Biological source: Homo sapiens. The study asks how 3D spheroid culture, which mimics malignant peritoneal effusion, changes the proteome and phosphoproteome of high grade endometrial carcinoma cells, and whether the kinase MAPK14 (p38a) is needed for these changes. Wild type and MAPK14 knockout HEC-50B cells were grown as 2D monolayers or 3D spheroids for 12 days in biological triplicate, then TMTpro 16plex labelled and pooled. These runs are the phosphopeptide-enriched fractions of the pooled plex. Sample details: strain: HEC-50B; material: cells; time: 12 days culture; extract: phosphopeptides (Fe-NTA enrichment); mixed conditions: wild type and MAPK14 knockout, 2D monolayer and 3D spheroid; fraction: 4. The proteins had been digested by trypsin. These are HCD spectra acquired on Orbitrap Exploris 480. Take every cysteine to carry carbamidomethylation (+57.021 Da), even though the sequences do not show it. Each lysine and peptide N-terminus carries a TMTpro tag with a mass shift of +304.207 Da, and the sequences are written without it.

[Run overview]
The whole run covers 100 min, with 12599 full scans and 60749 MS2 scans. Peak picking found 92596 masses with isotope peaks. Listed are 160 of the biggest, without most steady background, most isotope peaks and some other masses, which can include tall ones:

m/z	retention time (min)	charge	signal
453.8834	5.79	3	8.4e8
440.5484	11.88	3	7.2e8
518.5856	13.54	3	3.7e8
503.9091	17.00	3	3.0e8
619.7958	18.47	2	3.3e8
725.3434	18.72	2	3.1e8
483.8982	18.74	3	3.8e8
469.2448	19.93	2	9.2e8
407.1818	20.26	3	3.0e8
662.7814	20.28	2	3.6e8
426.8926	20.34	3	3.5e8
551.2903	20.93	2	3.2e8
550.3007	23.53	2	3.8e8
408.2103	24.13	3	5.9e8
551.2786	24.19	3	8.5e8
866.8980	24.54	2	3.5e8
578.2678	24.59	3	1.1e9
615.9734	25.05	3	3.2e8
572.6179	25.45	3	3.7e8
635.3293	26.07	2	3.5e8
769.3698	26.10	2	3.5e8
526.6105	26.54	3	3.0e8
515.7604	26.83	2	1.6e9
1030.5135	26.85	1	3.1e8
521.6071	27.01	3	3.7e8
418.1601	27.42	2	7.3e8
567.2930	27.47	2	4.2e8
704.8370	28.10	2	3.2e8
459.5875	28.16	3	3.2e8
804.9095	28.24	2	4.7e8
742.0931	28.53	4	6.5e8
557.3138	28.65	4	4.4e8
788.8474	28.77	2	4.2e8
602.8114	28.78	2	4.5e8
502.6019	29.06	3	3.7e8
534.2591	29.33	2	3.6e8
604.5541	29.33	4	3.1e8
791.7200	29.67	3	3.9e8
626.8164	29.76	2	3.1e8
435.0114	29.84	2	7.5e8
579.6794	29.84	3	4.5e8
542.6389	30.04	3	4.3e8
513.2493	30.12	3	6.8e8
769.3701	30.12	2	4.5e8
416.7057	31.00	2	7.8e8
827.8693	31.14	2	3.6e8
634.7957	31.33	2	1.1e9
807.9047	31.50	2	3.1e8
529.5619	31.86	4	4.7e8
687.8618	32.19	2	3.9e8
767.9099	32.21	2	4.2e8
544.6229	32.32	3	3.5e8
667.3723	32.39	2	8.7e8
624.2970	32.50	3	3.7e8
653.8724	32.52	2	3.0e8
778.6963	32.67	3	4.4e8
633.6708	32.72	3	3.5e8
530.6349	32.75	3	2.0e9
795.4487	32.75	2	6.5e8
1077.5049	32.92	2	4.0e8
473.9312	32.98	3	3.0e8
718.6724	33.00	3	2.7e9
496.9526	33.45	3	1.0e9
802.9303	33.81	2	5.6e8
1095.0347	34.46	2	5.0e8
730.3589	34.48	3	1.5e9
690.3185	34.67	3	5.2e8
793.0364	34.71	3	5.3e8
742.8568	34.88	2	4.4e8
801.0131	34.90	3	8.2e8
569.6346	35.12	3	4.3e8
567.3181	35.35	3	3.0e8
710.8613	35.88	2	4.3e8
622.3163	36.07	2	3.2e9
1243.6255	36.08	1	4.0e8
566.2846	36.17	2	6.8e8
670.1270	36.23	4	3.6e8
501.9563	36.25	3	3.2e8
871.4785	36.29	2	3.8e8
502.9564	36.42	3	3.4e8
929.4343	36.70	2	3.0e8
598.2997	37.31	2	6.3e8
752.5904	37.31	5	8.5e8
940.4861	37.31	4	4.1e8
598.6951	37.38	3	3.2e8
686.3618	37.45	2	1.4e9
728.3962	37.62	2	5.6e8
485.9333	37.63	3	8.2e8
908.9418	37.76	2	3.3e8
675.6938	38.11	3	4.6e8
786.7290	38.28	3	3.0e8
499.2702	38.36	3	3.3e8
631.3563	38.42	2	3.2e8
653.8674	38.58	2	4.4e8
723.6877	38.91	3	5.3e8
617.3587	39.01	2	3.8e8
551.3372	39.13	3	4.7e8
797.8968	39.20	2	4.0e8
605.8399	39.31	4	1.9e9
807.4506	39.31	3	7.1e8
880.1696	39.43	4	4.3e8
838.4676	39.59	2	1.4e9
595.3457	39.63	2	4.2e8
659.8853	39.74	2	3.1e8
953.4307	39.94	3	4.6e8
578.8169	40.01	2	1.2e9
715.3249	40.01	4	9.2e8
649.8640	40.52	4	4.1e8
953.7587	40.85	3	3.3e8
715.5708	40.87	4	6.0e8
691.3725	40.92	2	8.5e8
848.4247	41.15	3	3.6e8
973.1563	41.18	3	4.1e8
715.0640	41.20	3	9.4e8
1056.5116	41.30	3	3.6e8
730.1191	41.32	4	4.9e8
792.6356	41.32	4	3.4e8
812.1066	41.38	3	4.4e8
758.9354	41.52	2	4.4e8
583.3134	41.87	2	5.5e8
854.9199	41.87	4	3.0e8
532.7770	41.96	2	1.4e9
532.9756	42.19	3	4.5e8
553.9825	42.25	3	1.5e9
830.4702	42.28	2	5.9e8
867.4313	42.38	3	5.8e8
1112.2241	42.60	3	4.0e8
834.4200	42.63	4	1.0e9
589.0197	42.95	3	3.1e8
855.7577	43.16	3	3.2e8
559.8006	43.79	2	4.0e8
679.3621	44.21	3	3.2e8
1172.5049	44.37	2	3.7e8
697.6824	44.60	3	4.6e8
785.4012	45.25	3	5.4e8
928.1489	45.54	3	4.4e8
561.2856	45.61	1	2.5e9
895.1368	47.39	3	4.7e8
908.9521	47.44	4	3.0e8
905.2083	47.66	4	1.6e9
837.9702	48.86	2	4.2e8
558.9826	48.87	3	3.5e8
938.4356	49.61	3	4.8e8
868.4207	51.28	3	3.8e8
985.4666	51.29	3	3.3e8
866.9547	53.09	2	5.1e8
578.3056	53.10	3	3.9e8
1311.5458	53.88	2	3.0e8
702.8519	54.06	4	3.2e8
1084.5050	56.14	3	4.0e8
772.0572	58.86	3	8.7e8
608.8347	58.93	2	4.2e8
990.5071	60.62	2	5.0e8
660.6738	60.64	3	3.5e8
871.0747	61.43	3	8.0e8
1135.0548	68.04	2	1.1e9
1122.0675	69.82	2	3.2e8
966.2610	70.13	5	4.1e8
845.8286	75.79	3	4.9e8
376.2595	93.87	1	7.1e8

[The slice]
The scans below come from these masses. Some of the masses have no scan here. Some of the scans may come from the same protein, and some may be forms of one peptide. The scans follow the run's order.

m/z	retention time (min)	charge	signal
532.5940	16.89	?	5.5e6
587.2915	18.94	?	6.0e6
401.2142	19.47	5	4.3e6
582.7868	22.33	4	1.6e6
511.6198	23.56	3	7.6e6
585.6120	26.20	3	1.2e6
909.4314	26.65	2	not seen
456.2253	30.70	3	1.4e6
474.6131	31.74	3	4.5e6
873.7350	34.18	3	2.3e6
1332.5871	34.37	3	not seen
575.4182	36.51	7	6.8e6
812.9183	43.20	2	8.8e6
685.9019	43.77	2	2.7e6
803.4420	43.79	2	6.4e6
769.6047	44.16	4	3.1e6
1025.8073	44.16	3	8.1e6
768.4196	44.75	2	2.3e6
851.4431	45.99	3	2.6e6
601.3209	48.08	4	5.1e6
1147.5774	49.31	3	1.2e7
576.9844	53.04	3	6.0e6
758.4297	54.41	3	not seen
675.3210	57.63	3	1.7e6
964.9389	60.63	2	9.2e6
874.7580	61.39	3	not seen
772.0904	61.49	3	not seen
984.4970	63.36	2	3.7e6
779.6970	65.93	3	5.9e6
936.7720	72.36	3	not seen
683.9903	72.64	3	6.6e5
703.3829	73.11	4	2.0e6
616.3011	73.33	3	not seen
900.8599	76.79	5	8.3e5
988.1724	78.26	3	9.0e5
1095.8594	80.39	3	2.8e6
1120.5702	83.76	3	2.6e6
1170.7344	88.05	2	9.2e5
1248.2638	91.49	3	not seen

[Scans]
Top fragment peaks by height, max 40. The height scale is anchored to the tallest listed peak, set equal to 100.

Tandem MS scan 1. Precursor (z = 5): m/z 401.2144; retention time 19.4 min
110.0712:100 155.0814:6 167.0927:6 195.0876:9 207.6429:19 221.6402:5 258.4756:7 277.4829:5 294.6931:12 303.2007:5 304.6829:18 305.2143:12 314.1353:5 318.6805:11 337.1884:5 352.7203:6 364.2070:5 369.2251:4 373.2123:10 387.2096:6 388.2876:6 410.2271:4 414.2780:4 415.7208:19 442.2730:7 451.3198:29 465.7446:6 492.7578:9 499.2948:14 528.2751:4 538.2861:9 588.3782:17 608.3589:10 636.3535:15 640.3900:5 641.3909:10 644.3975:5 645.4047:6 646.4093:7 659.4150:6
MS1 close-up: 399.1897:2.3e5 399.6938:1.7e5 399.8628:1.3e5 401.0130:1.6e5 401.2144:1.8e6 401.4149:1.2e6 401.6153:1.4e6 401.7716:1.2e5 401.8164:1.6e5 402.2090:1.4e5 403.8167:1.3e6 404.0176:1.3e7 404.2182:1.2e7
Sequences that fit:
#1 HGHHGPGAQCAHK, high
Protein: Dolichyl-diphosphooligosaccharide--protein glycosyltransferase subunit STT3B (STT3B, Q8TCJ2)
Assignments: 110.07 H immonium, 155.08 int(GP), 167.09 int(GH-CO), 195.09 int(GH), 221.64 b1++, 258.48 b4+++, 277.48 b5+++, 294.69 y2++, 305.21 cleaved tag, 318.68 b3++, 387.21 b4++, 410.23 y4++, 414.28 a1, 415.72 b5++, 442.27 b1, 451.32 y1, 465.74 y5-NH3++, 492.76 b7++, 499.29 b2, 528.28 b8++, 538.29 y7++, 588.38 y2, 608.36 a3, 636.35 b3, 659.42 y3

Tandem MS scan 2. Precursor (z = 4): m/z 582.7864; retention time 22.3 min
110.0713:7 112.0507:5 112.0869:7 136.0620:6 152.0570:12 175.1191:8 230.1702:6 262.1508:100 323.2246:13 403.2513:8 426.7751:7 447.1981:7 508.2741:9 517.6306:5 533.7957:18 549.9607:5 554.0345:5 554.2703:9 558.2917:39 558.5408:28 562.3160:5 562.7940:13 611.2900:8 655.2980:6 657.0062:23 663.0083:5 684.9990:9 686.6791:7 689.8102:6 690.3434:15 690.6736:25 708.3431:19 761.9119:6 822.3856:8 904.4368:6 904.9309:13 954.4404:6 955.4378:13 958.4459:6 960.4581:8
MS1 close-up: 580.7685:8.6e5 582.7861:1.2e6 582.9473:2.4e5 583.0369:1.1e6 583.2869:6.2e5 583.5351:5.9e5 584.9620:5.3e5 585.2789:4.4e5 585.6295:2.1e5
Sequences that fit:
#1 KDS[Phospho]SDRENPPHDSR, fairly high
#2 KDSS[Phospho]DRENPPHDSR, very low
Protein: Protein Jade-3 (JADE3, Q92613)
Assignments (first sequence): 110.07 H immonium, 112.09 R-NH3 immonium, 175.12 y1, 262.15 y2, 426.78 b2++, 447.20 int(PPHD), 554.27 y9++, 558.29 p-H3PO4++++, 558.54 p-H3PO4++++ 13C, 562.32 b5-H3PO4++, 611.29 y5, 655.30 y11++, 689.81 y12-H3PO4++, 708.34 y6, 761.91 b8-H3PO4++, 822.39 y7

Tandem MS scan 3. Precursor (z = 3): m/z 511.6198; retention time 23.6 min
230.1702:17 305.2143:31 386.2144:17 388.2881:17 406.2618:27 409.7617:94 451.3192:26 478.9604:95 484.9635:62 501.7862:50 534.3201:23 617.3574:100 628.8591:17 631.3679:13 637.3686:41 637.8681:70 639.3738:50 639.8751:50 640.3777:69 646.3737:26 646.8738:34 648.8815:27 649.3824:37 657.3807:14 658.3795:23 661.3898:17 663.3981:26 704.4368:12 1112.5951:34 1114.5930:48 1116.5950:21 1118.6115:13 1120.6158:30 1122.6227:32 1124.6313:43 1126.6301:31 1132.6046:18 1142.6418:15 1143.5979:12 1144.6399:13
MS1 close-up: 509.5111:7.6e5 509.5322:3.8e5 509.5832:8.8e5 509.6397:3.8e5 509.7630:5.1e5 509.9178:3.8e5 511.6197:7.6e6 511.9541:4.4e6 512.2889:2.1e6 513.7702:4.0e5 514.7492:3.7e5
Sequences that fit:
#1 TQT[Phospho]PNRK, medium
Protein: Poly [ADP-ribose] polymerase 1 (PARP1, P09874), if the peptide is right
Assignments: 305.21 cleaved tag, 406.26 b1, 409.76 y4++, 451.32 y1, 478.96 p-H3PO4+++, 534.32 b2, 617.36 b3-H3PO4, 704.44 y3-NH3

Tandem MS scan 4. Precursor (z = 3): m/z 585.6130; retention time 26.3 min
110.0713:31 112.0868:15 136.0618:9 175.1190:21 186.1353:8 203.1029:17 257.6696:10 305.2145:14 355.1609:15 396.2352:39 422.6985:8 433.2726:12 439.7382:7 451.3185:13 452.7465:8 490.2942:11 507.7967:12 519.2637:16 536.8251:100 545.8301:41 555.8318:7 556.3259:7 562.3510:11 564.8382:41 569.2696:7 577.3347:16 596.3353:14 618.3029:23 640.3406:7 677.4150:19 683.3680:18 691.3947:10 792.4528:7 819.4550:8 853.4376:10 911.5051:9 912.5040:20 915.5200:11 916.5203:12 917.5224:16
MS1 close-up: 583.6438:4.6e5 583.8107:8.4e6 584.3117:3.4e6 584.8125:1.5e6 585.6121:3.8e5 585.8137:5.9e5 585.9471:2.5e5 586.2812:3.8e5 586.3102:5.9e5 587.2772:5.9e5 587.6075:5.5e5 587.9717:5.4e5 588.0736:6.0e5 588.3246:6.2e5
Sequences that fit:
#1 SVAEQHT[Phospho]PVCSR, fairly high
Protein: Histone-lysine N-methyltransferase 2D (KMT2D, O14686)
Assignments: 110.07 H immonium, 112.09 R-NH3 immonium, 175.12 y1, 305.21 cleaved tag, 562.35 b3, 569.27 b7++, 618.30 y5, 691.39 b4, 819.46 b5

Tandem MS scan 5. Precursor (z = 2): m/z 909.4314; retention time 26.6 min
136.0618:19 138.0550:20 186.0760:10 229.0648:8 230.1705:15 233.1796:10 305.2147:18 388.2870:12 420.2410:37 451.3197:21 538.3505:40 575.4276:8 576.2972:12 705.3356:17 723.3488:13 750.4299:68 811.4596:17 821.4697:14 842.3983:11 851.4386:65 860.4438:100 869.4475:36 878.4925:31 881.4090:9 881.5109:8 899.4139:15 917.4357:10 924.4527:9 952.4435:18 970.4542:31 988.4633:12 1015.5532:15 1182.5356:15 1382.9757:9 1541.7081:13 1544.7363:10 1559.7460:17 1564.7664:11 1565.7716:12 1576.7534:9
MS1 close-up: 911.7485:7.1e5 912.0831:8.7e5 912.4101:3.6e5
Sequences that fit:
#1 DSS[Phospho]EHGAPDSK, medium
#2 DS[Phospho]SEHGAPDSK, very low
Protein: WW domain binding protein 1-like (WBP1L, Q9NX94)
Assignments (first sequence): 305.21 cleaved tag, 420.24 b1, 451.32 y1, 538.35 y2, 576.30 b3-H3PO4, 705.34 b4-H3PO4, 750.43 y4, 821.47 y5, 842.40 b5-H3PO4, 860.44 p-H3PO4++, 878.49 y6, 899.41 b6-H3PO4, 970.45 b7-H3PO4, 1015.55 y7, 1182.54 b9-H3PO4

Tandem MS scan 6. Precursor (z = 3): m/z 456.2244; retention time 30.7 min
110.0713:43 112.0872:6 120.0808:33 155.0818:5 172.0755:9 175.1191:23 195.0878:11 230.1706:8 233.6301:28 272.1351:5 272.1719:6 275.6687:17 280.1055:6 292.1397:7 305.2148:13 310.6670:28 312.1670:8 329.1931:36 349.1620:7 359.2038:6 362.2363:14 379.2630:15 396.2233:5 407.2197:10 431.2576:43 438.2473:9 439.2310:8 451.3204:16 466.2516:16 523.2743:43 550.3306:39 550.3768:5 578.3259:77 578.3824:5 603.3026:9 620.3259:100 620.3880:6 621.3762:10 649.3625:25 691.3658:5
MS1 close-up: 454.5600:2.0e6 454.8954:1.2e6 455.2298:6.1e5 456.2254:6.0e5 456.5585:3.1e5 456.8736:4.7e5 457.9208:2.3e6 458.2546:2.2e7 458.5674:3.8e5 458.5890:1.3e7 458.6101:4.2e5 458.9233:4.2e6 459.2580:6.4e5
Sequences that fit:
#1 GS[Phospho]FAPGHGPR, high
Protein: Transmembrane protein 160 (TMEM160, Q9NX00)
Assignments: 110.07 H immonium, 112.09 R-NH3 immonium, 120.08 F immonium, 155.08 int(PG), 175.12 y1, 195.09 int(GH), 233.63 y4++, 272.17 y2, 292.14 int(PGH), 305.21 cleaved tag, 310.67 y6++, 312.17 y3-NH3, 329.19 y3, 349.16 int(PGHG), 362.24 b1, 431.26 b2-H3PO4, 466.25 y4, 523.27 y5, 578.33 b3-H3PO4, 603.30 y6-NH3, 620.33 y6, 649.36 b4-H3PO4, 691.37 y7

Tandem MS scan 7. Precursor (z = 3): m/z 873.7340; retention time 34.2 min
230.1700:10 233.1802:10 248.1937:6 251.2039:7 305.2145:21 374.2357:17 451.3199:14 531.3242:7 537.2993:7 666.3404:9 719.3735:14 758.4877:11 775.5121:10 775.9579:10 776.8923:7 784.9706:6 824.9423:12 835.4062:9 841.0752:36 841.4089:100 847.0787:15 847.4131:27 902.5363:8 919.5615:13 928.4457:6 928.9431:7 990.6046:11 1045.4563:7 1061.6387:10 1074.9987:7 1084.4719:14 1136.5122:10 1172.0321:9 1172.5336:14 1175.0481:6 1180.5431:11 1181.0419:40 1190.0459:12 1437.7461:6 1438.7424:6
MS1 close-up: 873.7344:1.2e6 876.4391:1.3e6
Sequences that fit:
#1 S[Phospho]YESSEDCSEAAGSPARK, high
Protein: RNA demethylase ALKBH5 (ALKBH5, Q6P6C2)
Assignments: 305.21 cleaved tag, 451.32 y1, 531.32 y8++, 537.30 b2-H3PO4, 666.34 b3-H3PO4, 719.37 y11++, 758.49 y4-NH3, 775.51 y4, 776.89 y12++, 841.08 p-H3PO4+++, 841.41 y13++, 902.54 y6-NH3, 919.56 y6, 928.45 y15++, 928.94 y15++ 13C, 990.60 y7, 1061.64 y8, 1084.47 b7-H3PO4, 1437.75 y11, 1438.74 y11 13C

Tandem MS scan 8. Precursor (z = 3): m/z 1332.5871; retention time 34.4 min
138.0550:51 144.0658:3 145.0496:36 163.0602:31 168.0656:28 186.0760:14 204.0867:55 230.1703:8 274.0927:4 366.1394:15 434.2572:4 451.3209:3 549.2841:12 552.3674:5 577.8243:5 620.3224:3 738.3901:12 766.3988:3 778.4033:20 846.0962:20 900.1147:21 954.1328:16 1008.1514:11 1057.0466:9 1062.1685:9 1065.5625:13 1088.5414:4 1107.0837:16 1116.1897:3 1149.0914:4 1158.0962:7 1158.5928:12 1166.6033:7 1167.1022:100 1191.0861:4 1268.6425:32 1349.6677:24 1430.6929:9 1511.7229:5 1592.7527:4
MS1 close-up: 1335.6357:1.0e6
Sequences that fit:
#1 EDALN[Glycan:HexNAc2Hex9]ETRESETK picked at isotope +1, fairly high
Protein: Clusterin (CLU, P10909)
Assignments: 138.06 oxonium HexNAc fragment, 144.07 oxonium HexNAc fragment, 168.07 oxonium HexNAc-2H2O, 186.08 oxonium HexNAc-H2O, 204.09 oxonium HexNAc, 366.14 oxonium HexHexNAc, 434.26 b1, 451.32 y1, 549.28 b2, 552.37 y2, 577.82 y7++, 620.32 b3, 778.40 Y1+++, 846.10 Y2+++, 900.11 Y3+++, 954.13 Y4+++, 1008.15 Y5+++, 1065.56 Y0++, 1167.10 Y1++, 1268.64 Y2++, 1349.67 Y3++, 1430.69 Y4++, 1511.72 Y5++

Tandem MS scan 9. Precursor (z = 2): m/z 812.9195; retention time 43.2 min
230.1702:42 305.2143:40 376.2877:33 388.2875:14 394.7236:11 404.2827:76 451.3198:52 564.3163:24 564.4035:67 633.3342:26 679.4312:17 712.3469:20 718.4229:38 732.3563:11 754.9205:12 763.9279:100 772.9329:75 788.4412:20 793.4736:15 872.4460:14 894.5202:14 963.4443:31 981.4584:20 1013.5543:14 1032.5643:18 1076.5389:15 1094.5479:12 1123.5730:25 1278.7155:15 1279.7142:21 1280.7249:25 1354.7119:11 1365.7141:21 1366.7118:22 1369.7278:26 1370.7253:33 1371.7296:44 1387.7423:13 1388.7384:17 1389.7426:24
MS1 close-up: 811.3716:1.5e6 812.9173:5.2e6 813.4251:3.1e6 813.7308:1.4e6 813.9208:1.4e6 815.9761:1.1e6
Sequences that fit:
#1 VCS[Phospho]TNDLK, high
Protein: Poly [ADP-ribose] polymerase 1 (PARP1, P09874)
Assignments: 305.21 cleaved tag, 376.29 a1, 404.28 b1, 451.32 y1, 564.32 b2, 564.40 y2, 633.33 b3-H3PO4, 679.43 y3, 763.93 p-H3PO4++, 793.47 y4, 894.52 y5, 963.44 b6-H3PO4, 1076.54 b7-H3PO4, 1123.57 y7-H3PO4

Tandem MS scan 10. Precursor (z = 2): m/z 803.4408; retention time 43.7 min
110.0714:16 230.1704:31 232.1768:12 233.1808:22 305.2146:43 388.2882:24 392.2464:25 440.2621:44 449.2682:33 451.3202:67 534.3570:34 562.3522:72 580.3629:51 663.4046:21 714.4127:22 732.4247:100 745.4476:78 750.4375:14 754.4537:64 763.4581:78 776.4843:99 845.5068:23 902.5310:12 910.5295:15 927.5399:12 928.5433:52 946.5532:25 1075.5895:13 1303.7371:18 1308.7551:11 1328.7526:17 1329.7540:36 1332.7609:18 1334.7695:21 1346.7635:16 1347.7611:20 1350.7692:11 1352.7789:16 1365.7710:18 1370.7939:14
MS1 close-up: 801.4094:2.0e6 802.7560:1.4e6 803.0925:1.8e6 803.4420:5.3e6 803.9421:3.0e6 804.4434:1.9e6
Sequences that fit:
#1 SGITS[Phospho]PVEK, high
Protein: Histone-lysine N-methyltransferase 2D (KMT2D, O14686)
Assignments: 305.21 cleaved tag, 392.25 b1, 449.27 b2, 451.32 y1, 534.36 a3, 562.35 b3, 580.36 y2, 663.40 b4, 732.42 b5-H3PO4, 754.45 p-H3PO4++, 776.48 y4, 845.51 y5-H3PO4, 928.54 b7-H3PO4, 946.55 y6-H3PO4

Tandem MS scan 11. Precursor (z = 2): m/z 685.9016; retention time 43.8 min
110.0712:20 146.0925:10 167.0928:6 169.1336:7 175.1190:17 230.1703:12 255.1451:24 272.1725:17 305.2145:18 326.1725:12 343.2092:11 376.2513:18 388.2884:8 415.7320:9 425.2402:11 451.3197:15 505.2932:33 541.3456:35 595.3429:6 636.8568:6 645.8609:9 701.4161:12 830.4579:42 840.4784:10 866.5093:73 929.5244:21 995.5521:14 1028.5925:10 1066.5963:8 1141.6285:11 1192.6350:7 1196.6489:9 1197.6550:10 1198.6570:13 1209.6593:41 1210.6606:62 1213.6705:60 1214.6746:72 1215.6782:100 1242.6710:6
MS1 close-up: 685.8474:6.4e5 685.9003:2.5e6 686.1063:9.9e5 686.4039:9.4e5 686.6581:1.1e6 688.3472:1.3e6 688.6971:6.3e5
Sequences that fit:
#1 AEPVEVVAPR, high
Protein: Poly [ADP-ribose] polymerase 1 (PARP1, P09874)
Assignments: 175.12 y1, 255.15 y2-NH3, 272.17 y2, 305.21 cleaved tag, 326.17 int(EPV), 343.21 y3, 376.25 b1, 425.24 y8-NH3++, 505.29 b2, 541.35 y5, 595.34 int(PVEVVA), 701.42 b4, 830.46 b5, 866.51 y8, 929.52 b6, 995.55 y9, 1028.59 b7

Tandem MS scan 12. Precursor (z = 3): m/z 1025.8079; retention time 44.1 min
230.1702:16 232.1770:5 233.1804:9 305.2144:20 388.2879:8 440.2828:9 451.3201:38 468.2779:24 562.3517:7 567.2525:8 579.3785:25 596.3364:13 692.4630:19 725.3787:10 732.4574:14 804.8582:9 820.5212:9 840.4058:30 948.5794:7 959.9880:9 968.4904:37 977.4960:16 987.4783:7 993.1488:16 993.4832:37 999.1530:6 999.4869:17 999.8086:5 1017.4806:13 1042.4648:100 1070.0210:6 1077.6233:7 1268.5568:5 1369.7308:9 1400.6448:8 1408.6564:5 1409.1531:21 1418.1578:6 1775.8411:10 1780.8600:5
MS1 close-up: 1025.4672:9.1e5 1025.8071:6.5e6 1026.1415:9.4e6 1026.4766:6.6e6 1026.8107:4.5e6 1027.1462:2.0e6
Sequences that fit:
#1 YQEDSDPERS[Phospho]DYEEQQLQK, high
Protein: RNA demethylase ALKBH5 (ALKBH5, Q6P6C2)
Assignments: 305.21 cleaved tag, 440.28 a1, 451.32 y1, 468.28 b1, 562.35 y2-NH3, 579.38 y2, 596.34 b2, 692.46 y3, 725.38 b3, 804.86 b11-H3PO4++, 820.52 y4, 840.41 b4, 948.58 y5, 968.49 y13-H3PO4++, 993.15 p-H3PO4+++, 993.48 p-H3PO4+++ 13C, 1017.48 y13++, 1042.46 b6, 1077.62 y6, 1268.56 b8, 1369.73 y8

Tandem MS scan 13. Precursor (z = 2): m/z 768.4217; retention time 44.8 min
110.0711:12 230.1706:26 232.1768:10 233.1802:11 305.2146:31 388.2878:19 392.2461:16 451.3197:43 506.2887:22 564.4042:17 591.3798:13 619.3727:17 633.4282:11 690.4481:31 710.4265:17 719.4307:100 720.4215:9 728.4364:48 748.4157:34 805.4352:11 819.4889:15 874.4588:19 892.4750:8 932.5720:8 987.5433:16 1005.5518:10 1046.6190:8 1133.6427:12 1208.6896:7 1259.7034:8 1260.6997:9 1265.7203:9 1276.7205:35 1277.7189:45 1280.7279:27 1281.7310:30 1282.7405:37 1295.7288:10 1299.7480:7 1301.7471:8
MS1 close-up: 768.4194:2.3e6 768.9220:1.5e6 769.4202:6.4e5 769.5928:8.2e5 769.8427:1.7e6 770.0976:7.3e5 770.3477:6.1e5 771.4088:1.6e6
Sequences that fit:
#1 SNLEGS[Phospho]LK, high
Protein: Chromodomain-helicase-DNA-binding protein 1 (CHD1, O14646)
Assignments: 305.21 cleaved tag, 392.25 b1, 451.32 y1, 506.29 b2, 564.40 y2, 591.38 a3, 619.37 b3, 633.43 y3-H3PO4, 690.45 y4-H3PO4, 719.43 p-H3PO4++, 720.42 a4, 748.42 b4, 805.44 b5, 819.49 y5-H3PO4, 874.46 b6-H3PO4, 932.57 y6-H3PO4, 987.54 b7-H3PO4, 1046.62 y7-H3PO4

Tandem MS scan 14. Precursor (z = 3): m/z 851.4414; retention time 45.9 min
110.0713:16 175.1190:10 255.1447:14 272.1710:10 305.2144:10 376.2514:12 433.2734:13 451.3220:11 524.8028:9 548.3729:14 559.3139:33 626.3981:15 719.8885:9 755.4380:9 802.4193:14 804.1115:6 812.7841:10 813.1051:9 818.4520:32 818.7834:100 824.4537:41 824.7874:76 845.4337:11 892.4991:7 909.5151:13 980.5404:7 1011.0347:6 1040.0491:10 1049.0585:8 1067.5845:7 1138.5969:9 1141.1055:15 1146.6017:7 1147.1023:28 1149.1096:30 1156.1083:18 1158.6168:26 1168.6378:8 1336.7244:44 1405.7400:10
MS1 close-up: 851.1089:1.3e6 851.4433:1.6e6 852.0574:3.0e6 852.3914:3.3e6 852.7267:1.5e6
Sequences that fit:
#1 AGPPGAHRS[Phospho]PATSAGPELAGLPR picked at isotope +1, high
Protein: RNA-binding protein MEX3A (MEX3A, A1L020)
Assignments: 110.07 H immonium, 175.12 y1, 255.14 y2-NH3, 272.17 y2, 305.21 cleaved tag, 376.25 b1, 433.27 b2, 524.80 b8++, 559.31 b9-H3PO4++, 626.40 y6, 755.44 b6, 818.45 p-H3PO4+++, 818.78 p-H3PO4+++ 13C, 845.43 p-NH3+++, 892.50 b7, 909.52 y9, 1011.03 y21-H3PO4++, 1067.58 y11, 1168.64 y12, 1336.72 y14, 1405.74 y15-H3PO4

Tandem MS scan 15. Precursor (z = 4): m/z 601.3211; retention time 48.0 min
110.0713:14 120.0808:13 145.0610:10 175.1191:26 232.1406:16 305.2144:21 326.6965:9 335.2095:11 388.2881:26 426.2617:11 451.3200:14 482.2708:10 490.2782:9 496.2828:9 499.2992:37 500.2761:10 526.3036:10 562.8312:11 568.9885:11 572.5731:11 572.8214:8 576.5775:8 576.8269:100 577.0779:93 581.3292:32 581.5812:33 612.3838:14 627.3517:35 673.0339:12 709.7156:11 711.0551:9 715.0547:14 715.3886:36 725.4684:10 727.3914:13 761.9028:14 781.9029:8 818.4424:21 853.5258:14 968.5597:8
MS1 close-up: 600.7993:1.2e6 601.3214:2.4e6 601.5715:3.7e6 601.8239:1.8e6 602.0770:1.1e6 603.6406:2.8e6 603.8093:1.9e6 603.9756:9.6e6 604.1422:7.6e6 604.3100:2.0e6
Sequences that fit:
#1 AHRLS[Phospho]AEERDQLLPNLR, high
Protein: Pterin-4-alpha-carbinolamine dehydratase (PCBD1, P61457)
Assignments: 110.07 H immonium, 175.12 y1, 305.21 cleaved tag, 326.70 b3-NH3++, 335.21 b3++, 426.26 b5-H3PO4++, 482.27 y4-NH3, 499.30 y4, 526.30 b7-H3PO4++, 562.83 y9++, 576.83 p-H3PO4++++, 577.08 p-H3PO4++++ 13C, 612.38 y5, 627.35 y10++, 725.47 y6, 727.39 y12++, 761.90 y13-H3PO4++, 818.44 y14-H3PO4++, 853.53 y7, 968.56 y8

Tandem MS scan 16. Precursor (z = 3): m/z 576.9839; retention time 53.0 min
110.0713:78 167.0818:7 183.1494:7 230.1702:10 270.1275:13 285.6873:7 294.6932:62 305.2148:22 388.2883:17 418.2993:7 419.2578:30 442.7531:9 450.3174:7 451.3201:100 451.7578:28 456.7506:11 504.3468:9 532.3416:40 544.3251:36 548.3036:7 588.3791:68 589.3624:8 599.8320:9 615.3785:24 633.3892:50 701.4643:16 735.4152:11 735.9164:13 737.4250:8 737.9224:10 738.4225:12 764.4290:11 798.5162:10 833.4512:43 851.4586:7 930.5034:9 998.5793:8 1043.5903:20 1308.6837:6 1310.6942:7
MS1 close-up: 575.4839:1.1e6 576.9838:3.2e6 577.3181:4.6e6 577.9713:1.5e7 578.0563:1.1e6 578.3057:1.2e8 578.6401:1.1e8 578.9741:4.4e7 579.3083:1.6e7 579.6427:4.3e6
Sequences that fit:
#1 NLTMS[Phospho]PLHK, high
Protein: Histone-lysine N-methyltransferase 2D (KMT2D, O14686)
Assignments: 110.07 H immonium, 294.69 y2++, 305.21 cleaved tag, 419.26 b1, 451.32 y1, 504.35 a2, 532.34 b2, 544.33 p-H3PO4+++, 588.38 y2, 615.38 b3-H2O, 633.39 b3, 701.46 y3, 764.43 b4, 798.52 y4, 833.45 b5-H3PO4, 930.50 b6-H3PO4, 998.58 y6-H3PO4, 1043.59 b7-H3PO4, 1310.69 y8

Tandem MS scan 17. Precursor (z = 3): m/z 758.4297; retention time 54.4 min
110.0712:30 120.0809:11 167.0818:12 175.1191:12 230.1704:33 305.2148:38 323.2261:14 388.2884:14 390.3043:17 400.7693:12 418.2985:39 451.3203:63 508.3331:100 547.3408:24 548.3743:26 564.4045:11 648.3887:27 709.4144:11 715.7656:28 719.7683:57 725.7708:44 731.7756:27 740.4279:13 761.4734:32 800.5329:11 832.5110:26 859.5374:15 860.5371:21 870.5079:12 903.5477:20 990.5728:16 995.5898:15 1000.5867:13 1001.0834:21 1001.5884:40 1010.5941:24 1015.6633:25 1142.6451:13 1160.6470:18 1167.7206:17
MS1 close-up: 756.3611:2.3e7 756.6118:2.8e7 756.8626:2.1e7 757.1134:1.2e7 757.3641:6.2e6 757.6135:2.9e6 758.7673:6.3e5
Sequences that fit:
#1 IETIAASST[Phospho]PTPIRK, medium
#2 IETIAASS[Phospho]TPTPIRK, very low
#3 IETIAAS[Phospho]STPTPIRK, very low
Protein: Arf-GAP with GTPase, ANK repeat and PH domain-containing protein 3 (AGAP3, Q96P47)
Assignments (first sequence): 305.21 cleaved tag, 390.30 a1, 400.77 y4-NH3++, 418.30 b1, 451.32 y1, 508.33 y6++, 547.34 b2, 648.39 b3, 725.77 p-H3PO4+++, 761.47 b4, 800.53 y4-NH3, 832.51 b5, 903.55 b6, 990.57 b7, 1015.66 y6, 1160.65 b9-H3PO4

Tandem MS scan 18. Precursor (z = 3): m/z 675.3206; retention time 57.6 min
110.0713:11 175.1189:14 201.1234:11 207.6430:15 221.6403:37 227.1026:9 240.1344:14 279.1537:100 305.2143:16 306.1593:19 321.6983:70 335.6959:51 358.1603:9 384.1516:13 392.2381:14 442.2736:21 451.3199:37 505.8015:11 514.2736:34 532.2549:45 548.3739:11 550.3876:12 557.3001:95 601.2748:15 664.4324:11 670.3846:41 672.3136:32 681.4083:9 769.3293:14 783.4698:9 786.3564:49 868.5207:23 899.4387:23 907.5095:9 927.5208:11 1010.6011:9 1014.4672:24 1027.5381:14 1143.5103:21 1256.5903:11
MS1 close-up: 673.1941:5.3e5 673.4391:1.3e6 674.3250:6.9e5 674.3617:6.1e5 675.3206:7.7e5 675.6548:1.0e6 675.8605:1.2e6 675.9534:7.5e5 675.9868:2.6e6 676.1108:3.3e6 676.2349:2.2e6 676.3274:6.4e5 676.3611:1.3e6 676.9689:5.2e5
Sequences that fit:
#1 HDILEDINAS[Phospho]PEMR, high
Protein: Nuclear receptor coactivator 3 (NCOA3, Q9Y6Q9)
Assignments: 110.07 H immonium, 175.12 y1, 221.64 b1++, 227.10 int(PE), 279.15 b2++, 305.21 cleaved tag, 306.16 y2, 335.70 b3++, 358.16 int(LED), 392.24 b4++, 442.27 b1, 514.27 b6++, 532.25 y4, 557.30 b2, 601.27 y5-H3PO4, 670.38 b3, 672.31 y6-H3PO4, 783.47 b4, 786.36 y7-H3PO4, 899.44 y8-H3PO4, 1014.47 y9-H3PO4, 1027.54 b6, 1143.51 y10-H3PO4, 1256.59 y11-H3PO4

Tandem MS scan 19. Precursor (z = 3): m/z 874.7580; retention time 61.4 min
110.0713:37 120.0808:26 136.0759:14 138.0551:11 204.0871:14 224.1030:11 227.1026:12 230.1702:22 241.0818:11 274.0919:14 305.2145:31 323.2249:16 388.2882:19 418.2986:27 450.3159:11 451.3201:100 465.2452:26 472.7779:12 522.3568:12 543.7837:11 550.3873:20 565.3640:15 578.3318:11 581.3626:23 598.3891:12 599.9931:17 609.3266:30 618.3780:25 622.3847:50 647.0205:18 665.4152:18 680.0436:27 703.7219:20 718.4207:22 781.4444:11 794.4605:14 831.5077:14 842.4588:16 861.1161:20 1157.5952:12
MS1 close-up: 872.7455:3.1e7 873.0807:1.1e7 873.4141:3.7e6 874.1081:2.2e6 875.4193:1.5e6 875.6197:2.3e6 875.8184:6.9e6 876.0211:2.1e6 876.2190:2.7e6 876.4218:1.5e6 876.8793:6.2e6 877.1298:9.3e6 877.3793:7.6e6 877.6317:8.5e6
Sequences that fit:
#1 CPS[Phospho]LDNLAVPES[Phospho]PGVGGGK, fairly high
Protein: Histone-lysine N-methyltransferase 2D (KMT2D, O14686)
Assignments: 305.21 cleaved tag, 451.32 y1, 465.25 b1, 472.78 y8-H3PO4++, 565.36 y3, 622.38 y4, 1157.60 b8-H3PO4

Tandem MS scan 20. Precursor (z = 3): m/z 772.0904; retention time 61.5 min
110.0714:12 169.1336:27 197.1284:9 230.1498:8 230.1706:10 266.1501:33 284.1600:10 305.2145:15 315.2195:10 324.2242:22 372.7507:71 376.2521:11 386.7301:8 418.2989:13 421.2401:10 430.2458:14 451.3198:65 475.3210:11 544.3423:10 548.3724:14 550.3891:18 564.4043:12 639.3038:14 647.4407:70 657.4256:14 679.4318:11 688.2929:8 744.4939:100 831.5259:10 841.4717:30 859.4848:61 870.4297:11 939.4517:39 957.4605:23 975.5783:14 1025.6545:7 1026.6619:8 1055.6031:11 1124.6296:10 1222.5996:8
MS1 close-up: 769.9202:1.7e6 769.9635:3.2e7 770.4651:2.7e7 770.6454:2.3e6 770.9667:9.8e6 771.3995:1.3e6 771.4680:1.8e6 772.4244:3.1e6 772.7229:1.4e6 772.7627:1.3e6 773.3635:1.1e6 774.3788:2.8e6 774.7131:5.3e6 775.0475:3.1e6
Sequences that fit:
#1 AVS[Phospho]LDSPVSVGSSPPVK, high
Protein: Nuclear receptor coactivator 3 (NCOA3, Q9Y6Q9)
Assignments: 169.13 int(PV-CO), 197.13 int(PV), 266.15 int(SPV-H2O), 284.16 int(SPV), 305.21 cleaved tag, 324.22 y3++, 372.75 y4++, 376.25 b1, 451.32 y1, 475.32 b2, 544.34 b3-H3PO4, 550.39 y2, 647.44 y3, 657.43 b4-H3PO4, 744.49 y4, 831.53 y5, 859.48 b6-H3PO4, 870.43 b5, 939.45 b6-H2O, 957.46 b6, 975.58 y7, 1055.60 b8-H3PO4, 1222.60 b9-H2O

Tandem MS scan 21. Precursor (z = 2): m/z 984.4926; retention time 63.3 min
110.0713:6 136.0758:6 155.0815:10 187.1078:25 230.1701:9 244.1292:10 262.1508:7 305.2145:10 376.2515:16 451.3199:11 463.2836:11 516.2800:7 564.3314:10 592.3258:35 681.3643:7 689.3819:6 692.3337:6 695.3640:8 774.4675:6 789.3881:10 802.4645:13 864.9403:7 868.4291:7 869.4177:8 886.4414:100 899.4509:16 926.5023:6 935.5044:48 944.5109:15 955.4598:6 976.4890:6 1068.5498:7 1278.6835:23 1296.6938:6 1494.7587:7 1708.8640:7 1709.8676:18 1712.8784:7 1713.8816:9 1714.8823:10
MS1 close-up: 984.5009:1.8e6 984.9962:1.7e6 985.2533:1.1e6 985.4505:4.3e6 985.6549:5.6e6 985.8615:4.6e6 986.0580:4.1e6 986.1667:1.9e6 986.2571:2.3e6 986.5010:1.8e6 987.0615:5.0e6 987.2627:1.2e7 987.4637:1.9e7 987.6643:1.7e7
Sequences that fit:
#1 ASEPLLS[Phospho]PPPFGESR, high
Protein: Histone-lysine N-methyltransferase 2D (KMT2D, O14686)
Assignments: 262.15 y2, 305.21 cleaved tag, 376.25 b1, 463.28 b2, 564.33 a3, 592.33 b3, 689.38 b4, 692.33 y6, 774.47 a5, 789.39 y7, 802.46 b5, 868.43 y8-H2O, 869.42 y8-NH3, 886.44 y8, 935.50 p-H3PO4++, 955.46 y9-H3PO4, 1068.55 y10-H3PO4, 1278.68 y12-H3PO4, 1494.76 y14-H3PO4

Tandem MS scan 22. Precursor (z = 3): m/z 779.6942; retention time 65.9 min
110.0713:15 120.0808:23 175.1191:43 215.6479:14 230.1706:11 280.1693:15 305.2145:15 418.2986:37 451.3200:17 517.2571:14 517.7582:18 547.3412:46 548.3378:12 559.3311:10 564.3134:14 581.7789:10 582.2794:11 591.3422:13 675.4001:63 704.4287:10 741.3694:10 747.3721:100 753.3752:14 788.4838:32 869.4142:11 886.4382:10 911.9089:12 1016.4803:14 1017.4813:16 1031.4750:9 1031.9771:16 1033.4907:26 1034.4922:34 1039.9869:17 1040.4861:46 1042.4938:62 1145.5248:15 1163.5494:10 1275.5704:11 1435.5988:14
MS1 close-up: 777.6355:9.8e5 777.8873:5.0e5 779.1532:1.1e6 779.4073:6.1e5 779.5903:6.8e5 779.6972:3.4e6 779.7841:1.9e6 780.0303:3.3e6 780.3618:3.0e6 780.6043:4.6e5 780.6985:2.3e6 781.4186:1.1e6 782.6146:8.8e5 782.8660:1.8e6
Sequences that fit:
#1 LEQLCEEFS[Phospho]EEERVR, high
Protein: Gametogenetin-binding protein 2 (GGNBP2, Q9H3C7)
Assignments: 120.08 F immonium, 175.12 y1, 215.65 y3++, 280.17 y4++, 305.21 cleaved tag, 418.30 b1, 517.26 y8-H3PO4++, 517.76 y8-H3PO4++ 13C, 547.34 b2, 559.33 y4, 581.78 y9-H3PO4++, 582.28 y9-H3PO4++ 13C, 675.40 b3, 788.48 b4, 886.44 y7-H3PO4

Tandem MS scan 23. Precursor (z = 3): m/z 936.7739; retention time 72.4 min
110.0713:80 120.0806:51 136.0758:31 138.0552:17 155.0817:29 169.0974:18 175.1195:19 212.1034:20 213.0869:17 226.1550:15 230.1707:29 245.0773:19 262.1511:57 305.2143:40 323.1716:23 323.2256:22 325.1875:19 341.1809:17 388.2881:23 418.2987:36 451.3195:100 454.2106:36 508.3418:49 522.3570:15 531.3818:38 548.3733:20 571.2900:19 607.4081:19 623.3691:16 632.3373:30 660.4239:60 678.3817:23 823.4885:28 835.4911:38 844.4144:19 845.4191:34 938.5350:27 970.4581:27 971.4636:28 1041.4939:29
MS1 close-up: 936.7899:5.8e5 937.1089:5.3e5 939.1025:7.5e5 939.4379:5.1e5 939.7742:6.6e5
Sequences that fit:
#1 ILEYNNENDFLAGS[Phospho]PDAAIDSR, fairly high
Protein: RNA-binding protein MEX3A (MEX3A, A1L020)
Assignments: 120.08 F immonium, 136.08 Y immonium, 175.12 y1, 262.15 y2, 305.21 cleaved tag, 418.30 b1, 531.38 b2, 632.34 y6, 660.42 b3, 823.49 b4, 844.41 y8, 970.46 y10-H3PO4, 971.46 y10-H3PO4 13C, 1041.49 y11-H3PO4

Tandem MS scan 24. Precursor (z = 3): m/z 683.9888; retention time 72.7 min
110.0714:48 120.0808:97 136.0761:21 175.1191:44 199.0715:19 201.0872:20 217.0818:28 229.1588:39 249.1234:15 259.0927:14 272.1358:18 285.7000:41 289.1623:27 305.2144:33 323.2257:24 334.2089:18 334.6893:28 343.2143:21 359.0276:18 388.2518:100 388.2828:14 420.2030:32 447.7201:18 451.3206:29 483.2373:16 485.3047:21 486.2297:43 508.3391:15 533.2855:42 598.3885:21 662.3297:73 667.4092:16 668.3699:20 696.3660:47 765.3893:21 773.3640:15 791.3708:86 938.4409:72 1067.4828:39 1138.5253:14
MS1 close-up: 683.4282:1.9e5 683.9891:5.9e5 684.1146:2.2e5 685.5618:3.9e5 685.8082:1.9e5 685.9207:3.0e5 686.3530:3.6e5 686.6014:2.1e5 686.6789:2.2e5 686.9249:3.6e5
Sequences that fit:
#1 T[Phospho]PLSEAEFEEIMNR, high
Protein: Cleavage and polyadenylation specificity factor subunit 6 (CPSF6, Q16630)
Assignments: 120.08 F immonium, 175.12 y1, 199.07 int(SE-H2O), 201.09 int(EA), 217.08 int(SE), 259.09 int(EE), 272.14 y2-NH3, 289.16 y2, 305.21 cleaved tag, 420.20 y3, 485.30 b2-H3PO4, 486.23 b1, 533.29 y4, 598.39 b3-H3PO4, 662.33 y5, 668.37 a3, 696.37 b3, 765.39 b4-H2O, 773.36 y6-H2O, 791.37 y6, 938.44 y7, 1067.48 y8, 1138.53 y9

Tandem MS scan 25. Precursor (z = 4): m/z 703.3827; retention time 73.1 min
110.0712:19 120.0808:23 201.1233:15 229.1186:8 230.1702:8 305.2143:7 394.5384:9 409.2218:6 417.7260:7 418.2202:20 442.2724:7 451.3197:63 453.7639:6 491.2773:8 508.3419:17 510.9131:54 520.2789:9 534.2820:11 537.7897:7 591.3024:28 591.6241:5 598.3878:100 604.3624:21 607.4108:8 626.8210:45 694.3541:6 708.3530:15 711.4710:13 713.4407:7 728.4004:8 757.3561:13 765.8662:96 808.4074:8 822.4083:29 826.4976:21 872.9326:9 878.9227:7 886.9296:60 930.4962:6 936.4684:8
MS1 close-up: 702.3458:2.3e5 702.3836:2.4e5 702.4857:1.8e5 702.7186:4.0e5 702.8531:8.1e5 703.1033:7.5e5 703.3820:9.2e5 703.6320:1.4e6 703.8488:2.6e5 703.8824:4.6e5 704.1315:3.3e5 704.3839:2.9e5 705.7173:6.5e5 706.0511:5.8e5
Sequences that fit:
#1 NTHATTHNAYDLEVIDIFK, high
Protein: Poly [ADP-ribose] polymerase 1 (PARP1, P09874)
Assignments: 110.07 H immonium, 120.08 F immonium, 201.12 int(DL-CO), 229.12 int(DL), 305.21 cleaved tag, 394.54 b8+++, 418.22 b9+++, 451.32 y1, 510.91 b11+++, 534.28 b7++, 591.30 b8++, 591.62 b13+++, 598.39 y2, 626.82 b9++, 708.35 b10++, 711.47 y3, 728.40 b4, 757.36 b11-NH3++, 765.87 b11++, 822.41 b12++, 826.50 y4, 886.93 b13++, 930.50 b6, 936.47 b14++

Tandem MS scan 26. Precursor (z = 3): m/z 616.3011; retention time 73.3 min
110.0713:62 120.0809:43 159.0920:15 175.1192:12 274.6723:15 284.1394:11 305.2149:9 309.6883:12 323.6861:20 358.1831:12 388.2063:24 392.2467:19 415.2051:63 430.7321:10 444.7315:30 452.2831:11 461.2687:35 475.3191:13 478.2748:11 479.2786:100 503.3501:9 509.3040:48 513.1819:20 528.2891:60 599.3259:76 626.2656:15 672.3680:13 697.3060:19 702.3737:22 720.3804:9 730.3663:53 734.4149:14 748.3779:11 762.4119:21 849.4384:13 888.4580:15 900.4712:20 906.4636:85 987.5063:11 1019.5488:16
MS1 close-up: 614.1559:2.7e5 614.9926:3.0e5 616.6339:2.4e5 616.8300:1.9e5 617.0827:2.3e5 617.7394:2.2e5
Sequences that fit:
#1 SSPWSGLMALGNS[Phospho]R, high
Protein: Dolichyl-diphosphooligosaccharide--protein glycosyltransferase subunit STT3B (STT3B, Q8TCJ2)
Assignments: 159.09 W immonium, 175.12 y1, 284.14 int(PW), 305.21 cleaved tag, 358.18 y3-H3PO4, 392.25 b1, 415.21 y4-H3PO4, 461.27 b2-H2O, 479.28 b2, 513.18 y4, 528.29 y5-H3PO4, 599.33 y6-H3PO4, 626.27 y5, 697.31 y6, 730.37 y7-H3PO4, 734.41 a4, 762.41 b4, 849.44 b5, 888.46 b6-H2O, 900.47 y9-H3PO4, 906.46 b6, 987.51 y10-H3PO4, 1019.55 b7

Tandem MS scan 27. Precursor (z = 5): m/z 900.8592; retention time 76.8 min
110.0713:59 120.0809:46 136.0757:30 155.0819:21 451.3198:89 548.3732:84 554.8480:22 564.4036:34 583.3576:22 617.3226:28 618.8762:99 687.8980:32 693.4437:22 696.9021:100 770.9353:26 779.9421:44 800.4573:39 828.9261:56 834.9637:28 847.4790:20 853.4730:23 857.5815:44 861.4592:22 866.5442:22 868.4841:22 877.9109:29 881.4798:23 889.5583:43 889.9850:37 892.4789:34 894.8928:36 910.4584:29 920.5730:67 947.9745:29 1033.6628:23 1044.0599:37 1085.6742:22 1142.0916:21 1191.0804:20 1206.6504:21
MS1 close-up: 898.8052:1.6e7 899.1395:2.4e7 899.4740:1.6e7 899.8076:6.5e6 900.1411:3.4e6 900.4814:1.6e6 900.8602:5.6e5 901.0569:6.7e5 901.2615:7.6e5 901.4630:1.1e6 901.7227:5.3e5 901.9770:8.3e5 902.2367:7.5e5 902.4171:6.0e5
Sequences that fit:
#1 KEELGASS[Phospho]PSYGPPNLGFVDS[Phospho]PSSGTHLGGLELK, medium
#2 KEELGAS[Phospho]SPSYGPPNLGFVDS[Phospho]PSSGTHLGGLELK, very low
Protein: Histone-lysine N-methyltransferase 2D (KMT2D, O14686)
Assignments (first sequence): 110.07 H immonium, 120.08 F immonium, 136.08 Y immonium, 155.08 int(GP), 451.32 y1, 554.85 b4++, 564.40 y2, 583.36 b5++, 618.88 b6++, 693.44 y3, 696.90 b8-H3PO4++, 800.46 y13++, 828.93 b10-H2O++, 834.96 y14-H3PO4++, 892.48 y15-H3PO4++, 910.46 b11-H2O++, 920.57 y6, 947.97 b12++, 1033.66 y7, 1044.06 y18-H3PO4++

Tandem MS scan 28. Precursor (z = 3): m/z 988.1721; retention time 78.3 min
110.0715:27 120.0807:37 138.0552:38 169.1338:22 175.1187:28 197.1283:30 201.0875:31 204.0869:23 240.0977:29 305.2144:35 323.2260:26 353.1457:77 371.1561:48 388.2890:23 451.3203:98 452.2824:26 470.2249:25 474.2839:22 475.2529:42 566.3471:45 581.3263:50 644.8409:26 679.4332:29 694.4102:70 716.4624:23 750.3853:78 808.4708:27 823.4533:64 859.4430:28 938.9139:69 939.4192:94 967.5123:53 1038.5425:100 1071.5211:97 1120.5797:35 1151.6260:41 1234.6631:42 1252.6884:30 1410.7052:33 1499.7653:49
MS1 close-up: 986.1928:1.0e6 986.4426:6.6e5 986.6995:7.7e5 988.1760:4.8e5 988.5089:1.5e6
Sequences that fit:
#1 FELESGALTLPGGPAAS[Phospho]GDELDK, high
Protein: Histone-lysine N-methyltransferase 2D (KMT2D, O14686)
Assignments: 120.08 F immonium, 305.21 cleaved tag, 451.32 y1, 452.28 b1, 566.35 y2, 581.33 b2, 644.84 y10-H3PO4++, 679.43 y3, 694.41 b3, 750.39 y13-H3PO4++, 808.47 y4, 823.45 b4, 967.51 b6, 1038.54 b7, 1120.58 y8-H3PO4, 1151.63 b8, 1234.66 b9-H2O, 1499.77 y13-H3PO4

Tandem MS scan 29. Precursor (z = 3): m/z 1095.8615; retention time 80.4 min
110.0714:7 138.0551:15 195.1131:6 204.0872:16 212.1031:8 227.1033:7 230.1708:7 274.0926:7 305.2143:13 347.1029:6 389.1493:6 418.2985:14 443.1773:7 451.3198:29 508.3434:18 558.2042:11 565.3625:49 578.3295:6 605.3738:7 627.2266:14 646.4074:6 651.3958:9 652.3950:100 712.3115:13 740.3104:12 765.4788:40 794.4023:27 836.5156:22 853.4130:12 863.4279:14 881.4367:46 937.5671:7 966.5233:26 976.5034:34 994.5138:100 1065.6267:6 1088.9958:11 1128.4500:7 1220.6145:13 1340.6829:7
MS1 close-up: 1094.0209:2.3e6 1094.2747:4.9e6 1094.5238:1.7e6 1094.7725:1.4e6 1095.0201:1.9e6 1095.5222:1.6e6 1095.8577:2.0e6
Sequences that fit:
#1 LCTDSLPETDDS[Phospho]LLCDAGTAISGGK picked at isotope +1, medium
#2 LCTDSLPET[Phospho]DDSLLCDAGTAISGGK picked at isotope +1, very low
Protein: Histone-lysine N-methyltransferase 2D (KMT2D, O14686)
Assignments (first sequence): 227.10 int(PE), 305.21 cleaved tag, 347.10 int(CDA), 389.15 int(LCD), 418.30 b1, 443.18 int(PETD), 451.32 y1, 508.34 y2, 558.20 int(PETDD), 565.36 y3, 578.33 b2, 652.40 y4, 765.48 y5, 794.40 b4, 836.52 y6, 863.43 b5-H2O, 881.44 b5, 937.57 y7, 966.52 a6, 976.50 b6-H2O, 994.51 b6, 1065.63 y9, 1089.00 y18-NH3++, 1220.61 b8, 1340.68 y11

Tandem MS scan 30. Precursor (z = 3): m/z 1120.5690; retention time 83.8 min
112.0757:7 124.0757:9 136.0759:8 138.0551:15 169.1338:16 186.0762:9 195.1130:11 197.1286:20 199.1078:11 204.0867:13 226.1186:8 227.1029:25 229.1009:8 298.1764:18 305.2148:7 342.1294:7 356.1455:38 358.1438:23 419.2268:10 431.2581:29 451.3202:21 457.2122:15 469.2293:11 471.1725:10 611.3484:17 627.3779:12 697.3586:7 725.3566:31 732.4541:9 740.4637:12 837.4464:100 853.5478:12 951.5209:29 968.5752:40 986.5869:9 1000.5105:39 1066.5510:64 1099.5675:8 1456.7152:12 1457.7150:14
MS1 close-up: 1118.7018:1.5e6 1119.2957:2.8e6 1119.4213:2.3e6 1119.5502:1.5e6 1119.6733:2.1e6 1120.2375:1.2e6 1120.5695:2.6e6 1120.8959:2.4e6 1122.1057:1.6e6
Sequences that fit:
#1 GS[Phospho]PVLLDPEELAPVTPMEVYPECK picked at isotope +1, fairly high
Protein: Histone-lysine N-methyltransferase 2D (KMT2D, O14686)
Assignments: 136.08 Y immonium, 169.13 int(PV-CO), 197.13 int(PV), 199.11 int(TP), 227.10 int(PE), 229.10 int(PM), 298.18 int(PVT), 305.21 cleaved tag, 342.13 int(DPE), 356.15 int(PEE), 358.14 int(PME), 419.23 y4++, 431.26 b2-H3PO4, 451.32 y1, 457.21 int(PMEV), 469.23 int(PEEL), 471.17 int(DPEE), 611.35 y2, 627.38 b4-H3PO4, 697.36 a4, 725.36 b4, 740.46 b5-H3PO4, 837.45 y4, 853.55 b6-H3PO4, 951.52 b6, 968.58 b7-H3PO4, 1000.51 y5, 1066.55 b7, 1456.72 y9, 1457.72 y9 13C

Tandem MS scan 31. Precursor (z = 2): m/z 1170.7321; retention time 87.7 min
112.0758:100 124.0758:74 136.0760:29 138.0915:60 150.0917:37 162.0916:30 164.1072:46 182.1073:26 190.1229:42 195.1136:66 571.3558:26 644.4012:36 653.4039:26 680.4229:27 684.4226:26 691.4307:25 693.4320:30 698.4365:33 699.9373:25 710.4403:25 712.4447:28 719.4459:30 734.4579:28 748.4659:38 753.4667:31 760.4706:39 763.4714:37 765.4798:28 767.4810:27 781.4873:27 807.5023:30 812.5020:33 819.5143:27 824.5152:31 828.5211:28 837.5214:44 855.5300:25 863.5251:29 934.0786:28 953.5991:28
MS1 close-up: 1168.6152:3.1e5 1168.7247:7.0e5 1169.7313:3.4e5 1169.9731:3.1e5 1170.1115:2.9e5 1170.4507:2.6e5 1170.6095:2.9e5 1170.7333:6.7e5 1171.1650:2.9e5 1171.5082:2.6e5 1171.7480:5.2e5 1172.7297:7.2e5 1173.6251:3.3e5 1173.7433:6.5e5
Sequences that fit: no peptide assigned

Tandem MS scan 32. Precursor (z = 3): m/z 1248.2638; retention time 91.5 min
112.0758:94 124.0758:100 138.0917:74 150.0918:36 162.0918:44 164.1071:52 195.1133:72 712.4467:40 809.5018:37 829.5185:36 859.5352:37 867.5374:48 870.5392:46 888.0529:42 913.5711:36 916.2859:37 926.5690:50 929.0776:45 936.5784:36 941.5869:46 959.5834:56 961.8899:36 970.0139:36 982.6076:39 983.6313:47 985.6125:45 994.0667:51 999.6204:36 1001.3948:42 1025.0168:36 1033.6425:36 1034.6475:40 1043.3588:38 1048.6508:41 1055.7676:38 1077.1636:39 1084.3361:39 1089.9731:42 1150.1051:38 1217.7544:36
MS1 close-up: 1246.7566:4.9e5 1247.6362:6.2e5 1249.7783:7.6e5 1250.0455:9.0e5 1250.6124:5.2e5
Sequences that fit: no peptide assigned

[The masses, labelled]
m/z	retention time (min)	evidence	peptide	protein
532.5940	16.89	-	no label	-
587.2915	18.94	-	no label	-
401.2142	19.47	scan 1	HGHHGPGAQCAHK	STT3B
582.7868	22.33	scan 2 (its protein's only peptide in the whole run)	KDS[Phospho]SDRENPPHDSR (site uncertain)	JADE3 (rests on one peptide)
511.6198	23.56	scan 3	TQT[Phospho]PNRK (uncertain)	PARP1, if the peptide is right
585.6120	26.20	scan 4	SVAEQHT[Phospho]PVCSR	KMT2D
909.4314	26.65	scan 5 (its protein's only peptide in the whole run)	DSS[Phospho]EHGAPDSK (site uncertain)	WBP1L (rests on one peptide)
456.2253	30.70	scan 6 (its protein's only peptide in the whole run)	GS[Phospho]FAPGHGPR	TMEM160 (rests on one peptide)
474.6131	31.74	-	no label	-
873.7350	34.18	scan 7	S[Phospho]YESSEDCSEAAGSPARK	ALKBH5
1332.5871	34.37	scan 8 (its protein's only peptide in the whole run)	EDALN[Glycan:HexNAc2Hex9]ETRESETK picked at isotope +1	CLU (rests on one peptide)
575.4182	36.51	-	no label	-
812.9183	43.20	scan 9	VCS[Phospho]TNDLK	PARP1
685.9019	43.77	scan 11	AEPVEVVAPR	PARP1
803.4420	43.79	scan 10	SGITS[Phospho]PVEK	KMT2D
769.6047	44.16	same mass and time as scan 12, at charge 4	YQEDSDPERS[Phospho]DYEEQQLQK	ALKBH5
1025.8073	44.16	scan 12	YQEDSDPERS[Phospho]DYEEQQLQK	ALKBH5
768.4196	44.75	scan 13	SNLEGS[Phospho]LK	CHD1
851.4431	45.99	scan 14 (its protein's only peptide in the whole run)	AGPPGAHRS[Phospho]PATSAGPELAGLPR picked at isotope +1	MEX3A (rests on one peptide)
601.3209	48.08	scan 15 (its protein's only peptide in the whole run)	AHRLS[Phospho]AEERDQLLPNLR	PCBD1 (rests on one peptide)
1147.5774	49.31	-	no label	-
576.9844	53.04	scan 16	NLTMS[Phospho]PLHK	KMT2D
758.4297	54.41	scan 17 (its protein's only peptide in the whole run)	IETIAASST[Phospho]PTPIRK (site uncertain)	AGAP3 (rests on one peptide)
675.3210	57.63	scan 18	HDILEDINAS[Phospho]PEMR	NCOA3
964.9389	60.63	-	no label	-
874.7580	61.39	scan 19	CPS[Phospho]LDNLAVPES[Phospho]PGVGGGK	KMT2D
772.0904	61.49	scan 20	AVS[Phospho]LDSPVSVGSSPPVK	NCOA3
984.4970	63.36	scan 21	ASEPLLS[Phospho]PPPFGESR	KMT2D
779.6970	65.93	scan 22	LEQLCEEFS[Phospho]EEERVR	GGNBP2
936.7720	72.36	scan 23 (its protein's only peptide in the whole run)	ILEYNNENDFLAGS[Phospho]PDAAIDSR	MEX3A (rests on one peptide)
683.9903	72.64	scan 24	T[Phospho]PLSEAEFEEIMNR	CPSF6
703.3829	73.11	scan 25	NTHATTHNAYDLEVIDIFK	PARP1
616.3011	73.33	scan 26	SSPWSGLMALGNS[Phospho]R	STT3B
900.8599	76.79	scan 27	KEELGASS[Phospho]PSYGPPNLGFVDS[Phospho]PSSGTHLGGLELK (site uncertain)	KMT2D
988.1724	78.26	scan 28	FELESGALTLPGGPAAS[Phospho]GDELDK	KMT2D
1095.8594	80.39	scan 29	LCTDSLPETDDS[Phospho]LLCDAGTAISGGK picked at isotope +1 (site uncertain)	KMT2D
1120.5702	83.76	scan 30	GS[Phospho]PVLLDPEELAPVTPMEVYPECK picked at isotope +1	KMT2D
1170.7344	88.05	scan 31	no label	-
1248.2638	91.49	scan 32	no label	-

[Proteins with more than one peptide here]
- Scans 1 and 26: 2 peptides of Dolichyl-diphosphooligosaccharide--protein glycosyltransferase subunit STT3B (STT3B, Q8TCJ2). These scans cover residues 17-43 of its 826 residues.
- Scans 4, 10, 16, 19, 21, 27, 28, 29 and 30: 9 peptides of Histone-lysine N-methyltransferase 2D (KMT2D, O14686). These scans cover residues 360-371, 1150-1173, 1259-1283, 1602-1610, 2249-2282, 2289-2322, 2636-2644 and 3213-3235 of its 5537 residues.
- Scans 7 and 12: 2 peptides of RNA demethylase ALKBH5 (ALKBH5, Q6P6C2). These scans cover residues 60-78 and 371-388 of its 394 residues.
- Scans 9, 11 and 25: 3 peptides of Poly [ADP-ribose] polymerase 1 (PARP1, P09874). These scans cover residues 255-262, 487-496 and 820-838 of its 1014 residues. Scan 3 may belong here too.
- Scans 14 and 23: 2 peptides of RNA-binding protein MEX3A (MEX3A, A1L020). These scans cover residues 295-316 and 420-442 of its 520 residues.
- Scans 18 and 20: 2 peptides of Nuclear receptor coactivator 3 (NCOA3, Q9Y6Q9). These scans cover residues 205-218 and 855-871 of its 1424 residues.